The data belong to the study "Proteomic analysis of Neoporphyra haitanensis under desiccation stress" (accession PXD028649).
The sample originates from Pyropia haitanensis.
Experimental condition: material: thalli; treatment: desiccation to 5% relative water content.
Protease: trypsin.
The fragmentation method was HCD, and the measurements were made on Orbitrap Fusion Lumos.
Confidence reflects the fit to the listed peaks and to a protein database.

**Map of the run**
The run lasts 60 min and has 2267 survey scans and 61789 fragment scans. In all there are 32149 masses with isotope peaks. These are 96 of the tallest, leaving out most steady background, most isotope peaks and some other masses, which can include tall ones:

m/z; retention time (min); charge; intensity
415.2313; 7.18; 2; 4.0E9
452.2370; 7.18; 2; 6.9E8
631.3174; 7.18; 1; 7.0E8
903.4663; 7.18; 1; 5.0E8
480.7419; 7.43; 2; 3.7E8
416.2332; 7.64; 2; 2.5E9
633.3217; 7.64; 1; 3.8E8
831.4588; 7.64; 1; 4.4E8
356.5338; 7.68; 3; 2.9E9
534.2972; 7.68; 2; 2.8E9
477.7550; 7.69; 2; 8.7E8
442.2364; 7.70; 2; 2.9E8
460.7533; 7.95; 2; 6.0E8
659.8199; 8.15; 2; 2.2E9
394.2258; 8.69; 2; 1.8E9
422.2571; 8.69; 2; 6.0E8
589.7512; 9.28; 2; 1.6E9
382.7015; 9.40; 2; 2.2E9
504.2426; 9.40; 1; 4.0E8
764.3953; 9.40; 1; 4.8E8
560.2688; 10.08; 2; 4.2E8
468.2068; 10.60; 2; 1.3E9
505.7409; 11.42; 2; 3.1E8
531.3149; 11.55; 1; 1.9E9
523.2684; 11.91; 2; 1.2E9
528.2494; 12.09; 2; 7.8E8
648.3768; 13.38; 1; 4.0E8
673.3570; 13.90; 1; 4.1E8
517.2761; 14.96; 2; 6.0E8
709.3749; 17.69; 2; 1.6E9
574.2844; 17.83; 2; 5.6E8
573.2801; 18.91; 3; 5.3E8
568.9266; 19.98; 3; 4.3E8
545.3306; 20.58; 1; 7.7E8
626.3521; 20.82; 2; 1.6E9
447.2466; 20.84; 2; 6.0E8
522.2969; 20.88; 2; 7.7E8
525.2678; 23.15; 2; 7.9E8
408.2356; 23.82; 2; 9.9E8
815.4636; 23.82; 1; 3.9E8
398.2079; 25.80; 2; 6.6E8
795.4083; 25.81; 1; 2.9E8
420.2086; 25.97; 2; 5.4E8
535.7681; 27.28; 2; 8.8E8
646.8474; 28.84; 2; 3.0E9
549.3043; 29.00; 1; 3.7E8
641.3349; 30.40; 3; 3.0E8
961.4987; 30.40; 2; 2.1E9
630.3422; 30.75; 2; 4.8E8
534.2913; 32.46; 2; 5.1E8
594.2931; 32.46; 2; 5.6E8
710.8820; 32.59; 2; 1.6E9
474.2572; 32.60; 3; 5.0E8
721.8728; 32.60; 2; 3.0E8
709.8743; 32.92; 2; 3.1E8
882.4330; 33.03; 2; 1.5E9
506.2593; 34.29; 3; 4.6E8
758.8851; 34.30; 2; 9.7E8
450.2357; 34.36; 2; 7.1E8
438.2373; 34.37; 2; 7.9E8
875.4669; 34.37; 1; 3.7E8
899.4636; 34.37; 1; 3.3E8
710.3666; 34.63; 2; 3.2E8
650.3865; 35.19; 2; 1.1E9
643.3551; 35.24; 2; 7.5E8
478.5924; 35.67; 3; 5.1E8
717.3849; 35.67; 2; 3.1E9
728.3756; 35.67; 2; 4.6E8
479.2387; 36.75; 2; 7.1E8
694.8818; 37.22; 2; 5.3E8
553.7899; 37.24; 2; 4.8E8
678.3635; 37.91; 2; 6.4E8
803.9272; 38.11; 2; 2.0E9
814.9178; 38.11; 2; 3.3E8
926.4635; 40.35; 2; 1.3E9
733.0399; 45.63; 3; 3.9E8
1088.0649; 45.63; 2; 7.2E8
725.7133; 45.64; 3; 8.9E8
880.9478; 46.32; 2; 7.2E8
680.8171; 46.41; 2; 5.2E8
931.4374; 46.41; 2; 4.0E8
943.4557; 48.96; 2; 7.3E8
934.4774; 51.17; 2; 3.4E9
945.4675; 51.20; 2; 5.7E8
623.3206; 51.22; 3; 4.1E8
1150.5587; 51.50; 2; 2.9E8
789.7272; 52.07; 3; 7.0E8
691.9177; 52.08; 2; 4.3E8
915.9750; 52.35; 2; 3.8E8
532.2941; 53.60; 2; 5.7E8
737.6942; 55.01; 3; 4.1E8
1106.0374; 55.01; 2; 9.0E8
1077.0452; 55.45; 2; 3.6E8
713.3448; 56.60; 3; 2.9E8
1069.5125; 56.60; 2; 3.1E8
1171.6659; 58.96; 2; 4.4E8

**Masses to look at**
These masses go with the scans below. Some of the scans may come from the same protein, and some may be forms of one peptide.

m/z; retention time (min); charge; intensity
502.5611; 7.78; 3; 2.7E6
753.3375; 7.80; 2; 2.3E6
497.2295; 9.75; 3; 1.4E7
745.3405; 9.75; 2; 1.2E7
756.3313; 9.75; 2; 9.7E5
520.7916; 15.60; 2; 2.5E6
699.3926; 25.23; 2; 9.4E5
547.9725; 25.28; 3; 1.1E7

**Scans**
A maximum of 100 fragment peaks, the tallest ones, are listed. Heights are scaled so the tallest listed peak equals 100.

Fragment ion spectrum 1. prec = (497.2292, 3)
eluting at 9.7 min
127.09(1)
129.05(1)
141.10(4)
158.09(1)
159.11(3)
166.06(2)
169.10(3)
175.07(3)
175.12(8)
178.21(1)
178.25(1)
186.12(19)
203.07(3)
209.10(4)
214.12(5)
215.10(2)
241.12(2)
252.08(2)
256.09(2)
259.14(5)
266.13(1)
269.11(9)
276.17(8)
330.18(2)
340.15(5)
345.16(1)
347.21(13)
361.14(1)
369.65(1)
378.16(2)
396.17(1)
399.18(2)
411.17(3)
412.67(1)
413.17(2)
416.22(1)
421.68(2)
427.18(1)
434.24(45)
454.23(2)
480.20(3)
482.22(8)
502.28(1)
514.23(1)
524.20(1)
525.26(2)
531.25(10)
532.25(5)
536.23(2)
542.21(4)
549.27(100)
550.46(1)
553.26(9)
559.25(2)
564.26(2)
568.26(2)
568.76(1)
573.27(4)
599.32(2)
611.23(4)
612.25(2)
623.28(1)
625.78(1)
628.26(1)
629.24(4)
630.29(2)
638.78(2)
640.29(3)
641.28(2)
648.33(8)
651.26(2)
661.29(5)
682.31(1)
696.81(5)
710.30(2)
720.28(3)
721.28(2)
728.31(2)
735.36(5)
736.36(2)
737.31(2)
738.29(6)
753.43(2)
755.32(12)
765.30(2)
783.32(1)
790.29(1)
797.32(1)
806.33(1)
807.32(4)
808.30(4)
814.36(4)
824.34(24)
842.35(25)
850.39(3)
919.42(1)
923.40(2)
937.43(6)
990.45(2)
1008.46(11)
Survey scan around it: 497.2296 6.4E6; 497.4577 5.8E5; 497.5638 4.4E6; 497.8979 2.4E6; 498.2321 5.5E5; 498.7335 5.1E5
Marked peaks:
| m/z | ion |
|---|---|
| 175.12 | y1 |
| 276.17 | y2 |
| 347.21 | y3 |
| 434.24 | y4 |
| 549.27 | y5 |
| 648.33 | y6 |
| 735.36 | y7 |
| 850.39 | y8 |
| 937.43 | y9 |
| 1008.46 | y10 |
| 573.27 | y11^2 |
| 638.78 | y12^2 |
| 214.12 | b2 |
| 345.16 | b3 |
| 482.22 | b4 |
| 553.26 | b5 |
| 640.29 | b6 |
| 755.32 | b7 |
| 378.16 | b7^2 |
| 842.35 | b8 |
| 421.68 | b8^2 |
| 158.09 | y1-NH3 |
| 259.14 | y2-NH3 |
| 330.18 | y3-NH3 |
| 416.22 | y4-H2O |
| 531.25 | y5-H2O |
| 266.13 | y5-H2O^2 |
| 919.42 | y9-H2O |
| 990.45 | y10-H2O |
| 564.26 | y11-H2O^2 |
| 536.23 | b5-NH3 |
| 737.31 | b7-H2O |
| 738.29 | b7-NH3 |
| 369.65 | b7-NH3^2 |
| 824.34 | b8-H2O |
| 412.67 | b8-H2O^2 |
| 413.17 | b8-NH3^2 |
| 923.40 | b9-H2O |
| 186.12 | a2 |
| 525.26 | a5 |
| 814.36 | a8 |
| 175.07 | int(SD-CO) |
| 203.07 | int(SD) |
| 209.10 | int(HA) |
| 215.10 | int(VD) |
| 269.11 | int(MH) |
| 340.15 | int(MHA) |
| 361.14 | int(ASDS) |
| 411.17 | int(HASD) |
| 427.18 | int(MHAS) |
First choice: NVMHASDSVDSATR - high

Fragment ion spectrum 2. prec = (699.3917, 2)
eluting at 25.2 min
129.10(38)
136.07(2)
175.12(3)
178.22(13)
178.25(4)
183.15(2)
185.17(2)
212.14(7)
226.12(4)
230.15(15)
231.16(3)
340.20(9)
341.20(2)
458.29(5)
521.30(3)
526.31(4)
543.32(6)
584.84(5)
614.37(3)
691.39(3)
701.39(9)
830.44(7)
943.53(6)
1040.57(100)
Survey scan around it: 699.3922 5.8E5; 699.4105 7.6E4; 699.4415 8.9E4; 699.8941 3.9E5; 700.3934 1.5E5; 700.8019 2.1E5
Marked peaks:
| m/z | ion |
|---|---|
| 175.12 | y1 |
| 543.32 | y5 |
| 614.37 | y6 |
| 701.39 | y7 |
| 830.44 | y8 |
| 943.53 | y9 |
| 1040.57 | y10 |
| 584.84 | y11^2 |
| 526.31 | y5-NH3 |
| 340.20 | b4-H2O |
| 212.14 | int(TK-H2O) |
| 226.12 | int(APG) |
| 230.15 | int(TK) |
First choice: GATKPLESAPGTIR - high

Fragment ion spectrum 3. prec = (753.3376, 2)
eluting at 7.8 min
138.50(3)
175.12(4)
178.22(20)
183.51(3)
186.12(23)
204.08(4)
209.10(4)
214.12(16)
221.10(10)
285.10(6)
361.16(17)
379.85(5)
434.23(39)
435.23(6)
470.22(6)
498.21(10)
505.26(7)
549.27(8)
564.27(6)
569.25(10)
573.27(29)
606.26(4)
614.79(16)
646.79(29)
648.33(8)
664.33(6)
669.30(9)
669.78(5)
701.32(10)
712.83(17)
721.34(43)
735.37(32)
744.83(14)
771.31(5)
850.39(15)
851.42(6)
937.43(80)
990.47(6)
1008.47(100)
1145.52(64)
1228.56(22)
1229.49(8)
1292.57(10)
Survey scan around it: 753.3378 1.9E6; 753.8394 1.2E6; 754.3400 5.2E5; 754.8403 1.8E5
Against scan 1, the neutral mass is about 15.99 Da heavier. Recurring here: that scan's y4, y5, y6, y7, y8, y9, y10 and y11^2. Shifted by that mass, divided by the ion's charge: scan 1's b3 to 361.16, b4 to 498.21, b5 to 569.25, b7 to 771.31, y12^2 to 646.79.
Marked peaks:
| m/z | ion |
|---|---|
| 175.12 | y1 |
| 434.23 | y4 |
| 549.27 | y5 |
| 648.33 | y6 |
| 735.37 | y7 |
| 850.39 | y8 |
| 937.43 | y9 |
| 1008.47 | y10 |
| 1145.52 | y11 |
| 573.27 | y11^2 |
| 1292.57 | y12 |
| 646.79 | y12^2 |
| 214.12 | b2 |
| 361.16 | b3 |
| 498.21 | b4 |
| 569.25 | b5 |
| 771.31 | b7 |
| 990.47 | y10-H2O |
| 1228.56 | y12-CH4SO |
| 505.26 | b5-CH4SO |
| 186.12 | a2 |
| 470.22 | a4 |
| 721.34 | precursor-CH4SO^2 |
| 744.83 | precursor-NH3^2 |
| 285.10 | int(M(+15.99)H) |
First choice: NVM(+15.99)HASDSVDSATR - high

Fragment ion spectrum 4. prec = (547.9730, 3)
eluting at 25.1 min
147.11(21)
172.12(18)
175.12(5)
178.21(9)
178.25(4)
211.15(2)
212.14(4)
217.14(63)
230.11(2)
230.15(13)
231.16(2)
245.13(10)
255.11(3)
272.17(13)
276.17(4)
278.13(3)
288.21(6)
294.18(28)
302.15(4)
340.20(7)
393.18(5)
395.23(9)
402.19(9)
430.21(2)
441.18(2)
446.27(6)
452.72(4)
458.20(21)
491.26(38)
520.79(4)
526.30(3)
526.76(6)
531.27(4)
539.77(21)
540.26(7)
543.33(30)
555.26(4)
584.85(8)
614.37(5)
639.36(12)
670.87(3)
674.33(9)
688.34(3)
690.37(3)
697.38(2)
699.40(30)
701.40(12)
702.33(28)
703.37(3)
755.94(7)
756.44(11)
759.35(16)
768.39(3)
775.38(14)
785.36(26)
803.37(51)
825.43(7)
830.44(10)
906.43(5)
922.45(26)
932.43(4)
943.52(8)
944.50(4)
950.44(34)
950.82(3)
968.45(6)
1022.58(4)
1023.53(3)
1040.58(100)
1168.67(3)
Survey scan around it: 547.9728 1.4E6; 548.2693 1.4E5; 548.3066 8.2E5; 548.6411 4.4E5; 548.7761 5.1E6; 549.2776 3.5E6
Against scan 2, the neutral mass is about 244.13 Da heavier. Shared peaks include that scan's y1, y5, y6, y7, y8, y9, y10 and y11^2.
Marked peaks:
| m/z | ion |
|---|---|
| 175.12 | y1 |
| 288.21 | y2 |
| 446.27 | y4 |
| 543.33 | y5 |
| 272.17 | y5^2 |
| 614.37 | y6 |
| 701.40 | y7 |
| 830.44 | y8 |
| 943.52 | y9 |
| 1040.58 | y10 |
| 520.79 | y10^2 |
| 1168.67 | y11 |
| 584.85 | y11^2 |
| 670.87 | y13^2 |
| 755.94 | y15^2 |
| 245.13 | b2 |
| 302.15 | b3 |
| 699.40 | b7 |
| 526.30 | y5-NH3 |
| 1022.58 | y10-H2O |
| 1023.53 | y10-NH3 |
| 217.14 | a2 |
| 756.44 | y15^2 13C |
First choice: MLGATKPLESAPGTIR - high

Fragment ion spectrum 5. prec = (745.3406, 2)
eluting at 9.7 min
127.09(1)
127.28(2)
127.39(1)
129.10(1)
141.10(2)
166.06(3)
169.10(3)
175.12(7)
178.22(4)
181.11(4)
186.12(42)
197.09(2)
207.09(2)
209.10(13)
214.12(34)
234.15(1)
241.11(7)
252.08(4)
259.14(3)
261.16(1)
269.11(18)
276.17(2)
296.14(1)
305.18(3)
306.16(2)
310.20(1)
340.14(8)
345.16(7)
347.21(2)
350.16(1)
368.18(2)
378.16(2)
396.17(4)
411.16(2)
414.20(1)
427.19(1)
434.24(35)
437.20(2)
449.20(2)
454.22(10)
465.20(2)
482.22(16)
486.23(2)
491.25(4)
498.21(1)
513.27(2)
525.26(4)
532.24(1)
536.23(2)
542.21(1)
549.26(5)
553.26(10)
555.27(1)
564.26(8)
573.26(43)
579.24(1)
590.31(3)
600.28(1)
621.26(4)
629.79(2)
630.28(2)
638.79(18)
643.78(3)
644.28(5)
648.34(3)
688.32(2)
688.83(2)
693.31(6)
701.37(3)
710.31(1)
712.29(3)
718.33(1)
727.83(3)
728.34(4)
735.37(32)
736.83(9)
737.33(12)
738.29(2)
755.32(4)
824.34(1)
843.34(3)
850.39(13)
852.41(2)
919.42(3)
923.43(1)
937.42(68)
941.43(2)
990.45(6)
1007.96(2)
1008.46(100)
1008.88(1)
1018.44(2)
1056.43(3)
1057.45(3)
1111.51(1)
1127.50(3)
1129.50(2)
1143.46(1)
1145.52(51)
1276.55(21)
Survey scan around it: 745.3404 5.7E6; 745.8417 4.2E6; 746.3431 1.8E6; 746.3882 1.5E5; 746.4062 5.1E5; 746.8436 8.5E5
The same neutral mass as scan 1, at another charge and at about the same time. Shared peaks include scan 1's y5, y6, y7, y8, y9, y10, y11^2 and y12^2.
Marked peaks:
| m/z | ion |
|---|---|
| 175.12 | y1 |
| 276.17 | y2 |
| 347.21 | y3 |
| 434.24 | y4 |
| 549.26 | y5 |
| 648.34 | y6 |
| 735.37 | y7 |
| 850.39 | y8 |
| 937.42 | y9 |
| 1008.46 | y10 |
| 1145.52 | y11 |
| 573.26 | y11^2 |
| 1276.55 | y12 |
| 638.79 | y12^2 |
| 688.32 | y13^2 |
| 214.12 | b2 |
| 345.16 | b3 |
| 482.22 | b4 |
| 553.26 | b5 |
| 755.32 | b7 |
| 378.16 | b7^2 |
| 941.43 | b9 |
| 1056.43 | b10 |
| 1143.46 | b11 |
| 259.14 | y2-NH3 |
| 532.24 | y5-NH3 |
| 718.33 | y7-NH3 |
| 919.42 | y9-H2O |
| 990.45 | y10-H2O |
| 1127.50 | y11-H2O |
| 564.26 | y11-H2O^2 |
| 630.28 | y12-NH3^2 |
| 197.09 | b2-NH3 |
| 465.20 | b4-NH3 |
| 536.23 | b5-NH3 |
| 738.29 | b7-NH3 |
| 824.34 | b8-H2O |
| 186.12 | a2 |
| 454.22 | a4 |
| 525.26 | a5 |
| 736.83 | precursor-NH3^2 |
| 181.11 | int(HA-CO) |
| 209.10 | int(HA) |
| 241.11 | int(MH-CO) |
| 269.11 | int(MH) |
| 296.14 | int(HAS) |
| 340.14 | int(MHA) |
| 368.18 | int(VMH) |
| 411.16 | int(HASD) |
| 737.33 | precursor-NH3^2 13C |
First choice: NVMHASDSVDSATR - high

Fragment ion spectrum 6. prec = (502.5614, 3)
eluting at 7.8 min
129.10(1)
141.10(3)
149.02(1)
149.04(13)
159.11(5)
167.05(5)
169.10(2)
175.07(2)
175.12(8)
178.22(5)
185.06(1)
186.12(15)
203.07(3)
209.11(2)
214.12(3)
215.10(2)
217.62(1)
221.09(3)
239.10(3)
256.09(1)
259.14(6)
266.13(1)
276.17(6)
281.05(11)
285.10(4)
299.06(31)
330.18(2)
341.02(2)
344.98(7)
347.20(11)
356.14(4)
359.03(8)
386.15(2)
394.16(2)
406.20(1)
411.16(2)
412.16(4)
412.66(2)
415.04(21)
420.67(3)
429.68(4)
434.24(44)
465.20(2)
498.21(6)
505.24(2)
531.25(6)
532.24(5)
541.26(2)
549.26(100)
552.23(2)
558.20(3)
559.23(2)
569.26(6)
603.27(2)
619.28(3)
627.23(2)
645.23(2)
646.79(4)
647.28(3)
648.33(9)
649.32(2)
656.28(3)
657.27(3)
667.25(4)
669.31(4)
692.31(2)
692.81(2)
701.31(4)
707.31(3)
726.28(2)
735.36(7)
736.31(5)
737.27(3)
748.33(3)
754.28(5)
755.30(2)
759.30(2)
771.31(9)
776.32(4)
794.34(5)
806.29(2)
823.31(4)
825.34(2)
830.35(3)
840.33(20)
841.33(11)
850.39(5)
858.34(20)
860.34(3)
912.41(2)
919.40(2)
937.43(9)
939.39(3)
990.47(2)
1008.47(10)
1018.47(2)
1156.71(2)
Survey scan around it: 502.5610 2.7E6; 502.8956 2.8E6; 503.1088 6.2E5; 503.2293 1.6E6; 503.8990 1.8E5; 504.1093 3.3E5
Same neutral mass as scan 3, at another charge and at about the same time. The peaks in common include that scan's y4, y5, y6, y7, y8, y9, y10 and y12^2.
Marked peaks:
| m/z | ion |
|---|---|
| 175.12 | y1 |
| 276.17 | y2 |
| 347.20 | y3 |
| 434.24 | y4 |
| 217.62 | y4^2 |
| 549.26 | y5 |
| 648.33 | y6 |
| 735.36 | y7 |
| 850.39 | y8 |
| 937.43 | y9 |
| 1008.47 | y10 |
| 646.79 | y12^2 |
| 214.12 | b2 |
| 498.21 | b4 |
| 569.26 | b5 |
| 656.28 | b6 |
| 771.31 | b7 |
| 386.15 | b7^2 |
| 858.34 | b8 |
| 429.68 | b8^2 |
| 259.14 | y2-NH3 |
| 330.18 | y3-NH3 |
| 209.11 | y4-NH3^2 |
| 531.25 | y5-H2O |
| 532.24 | y5-NH3 |
| 266.13 | y5-H2O^2 |
| 552.23 | b5-NH3 |
| 707.31 | b7-CH4SO |
| 754.28 | b7-NH3 |
| 794.34 | b8-CH4SO |
| 840.33 | b8-H2O |
| 841.33 | b8-NH3 |
| 420.67 | b8-H2O^2 |
| 939.39 | b9-H2O |
| 657.27 | b13-H2O^2 |
| 186.12 | a2 |
| 541.26 | a5 |
| 830.35 | a8 |
| 185.06 | int(SD-H2O) |
| 203.07 | int(SD) |
| 215.10 | int(VD) |
| 285.10 | int(M(+15.99)H) |
| 356.14 | int(M(+15.99)HA) |
| 411.16 | int(HASD) |
First choice: NVM(+15.99)HASDSVDSATR - high

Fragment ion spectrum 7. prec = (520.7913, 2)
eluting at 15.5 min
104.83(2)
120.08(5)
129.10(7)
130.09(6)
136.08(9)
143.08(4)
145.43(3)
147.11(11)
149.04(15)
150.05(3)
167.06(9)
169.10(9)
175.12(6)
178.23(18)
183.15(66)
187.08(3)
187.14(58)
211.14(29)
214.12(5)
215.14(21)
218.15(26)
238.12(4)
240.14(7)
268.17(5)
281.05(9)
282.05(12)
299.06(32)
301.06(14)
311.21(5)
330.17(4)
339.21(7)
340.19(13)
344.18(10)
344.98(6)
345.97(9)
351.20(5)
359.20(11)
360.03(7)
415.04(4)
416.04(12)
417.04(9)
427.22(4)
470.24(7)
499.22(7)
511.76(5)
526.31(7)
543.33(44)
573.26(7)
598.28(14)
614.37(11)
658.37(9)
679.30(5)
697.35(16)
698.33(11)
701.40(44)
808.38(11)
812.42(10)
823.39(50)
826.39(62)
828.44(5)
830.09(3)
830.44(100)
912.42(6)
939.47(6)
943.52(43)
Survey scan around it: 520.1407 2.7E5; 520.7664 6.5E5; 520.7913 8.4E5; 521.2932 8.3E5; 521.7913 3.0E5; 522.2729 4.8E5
Relative to scan 2, the neutral mass is about 357.20 Da lighter. Recurring here: that scan's y1, y5, y6, y7, y8 and y9.
Marked peaks:
| m/z | ion |
|---|---|
| 175.12 | y1 |
| 543.33 | y5 |
| 614.37 | y6 |
| 701.40 | y7 |
| 351.20 | y7^2 |
| 830.44 | y8 |
| 943.52 | y9 |
| 211.14 | b2 |
| 340.19 | b3 |
| 427.22 | b4 |
| 526.31 | y5-NH3 |
| 812.42 | y8-H2O |
| 183.15 | a2 |
| 330.17 | int(LES) |
First choice: PLESAPGTIR - high

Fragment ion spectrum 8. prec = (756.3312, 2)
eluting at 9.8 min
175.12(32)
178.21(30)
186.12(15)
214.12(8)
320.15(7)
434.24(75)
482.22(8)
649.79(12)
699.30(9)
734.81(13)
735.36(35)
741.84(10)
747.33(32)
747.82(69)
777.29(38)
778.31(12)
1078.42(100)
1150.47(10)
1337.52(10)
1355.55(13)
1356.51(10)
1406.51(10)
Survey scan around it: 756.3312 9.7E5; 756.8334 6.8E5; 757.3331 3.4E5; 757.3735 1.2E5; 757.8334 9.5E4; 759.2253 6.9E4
Marked peaks:
| m/z | ion |
|---|---|
| 175.12 | y1 |
| 434.24 | y4 |
| 735.36 | y7 |
| 649.79 | y12^2 |
| 699.30 | y13^2 |
| 214.12 | b2 |
| 482.22 | b4 |
| 777.29 | b7 |
| 1078.42 | b10 |
| 1337.52 | b13 |
| 1150.47 | y11-NH3 |
| 186.12 | a2 |
| 747.33 | precursor-H2O^2 |
| 747.82 | precursor-NH3^2 |
First choice: NVMHASDSVDSATR, carrying a sodium ion in place of a proton (+21.982 Da) at an undetermined site - low

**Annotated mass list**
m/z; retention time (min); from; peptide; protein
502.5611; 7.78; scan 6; NVM(+15.99)HASDSVDSATR; Uncharacterized protein (A0ACC3CK54)
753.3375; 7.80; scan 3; NVM(+15.99)HASDSVDSATR; Uncharacterized protein (A0ACC3CK54)
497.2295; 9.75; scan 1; NVMHASDSVDSATR; Uncharacterized protein (A0ACC3CK54)
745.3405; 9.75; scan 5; NVMHASDSVDSATR; Uncharacterized protein (A0ACC3CK54)
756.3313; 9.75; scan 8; NVMHASDSVDSATR and a sodium ion in place of a proton (+21.982 Da), position not fixed by the fragments (only a guess); Uncharacterized protein (A0ACC3CK54), if the peptide is right
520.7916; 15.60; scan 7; PLESAPGTIR; Uncharacterized protein (A0ACC3CK54)
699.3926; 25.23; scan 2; GATKPLESAPGTIR; Uncharacterized protein (A0ACC3CK54)
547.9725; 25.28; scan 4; MLGATKPLESAPGTIR; Uncharacterized protein (A0ACC3CK54)

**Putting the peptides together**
- Scans 1, 2, 3, 4, 5, 6 and 7: 4 peptides of Uncharacterized protein (I4F81_012741, A0ACC3CK54, Pyropia yezoensis). These scans cover residues 89-104 and 114-127 of its 151 residues. Scan 8 may belong here too.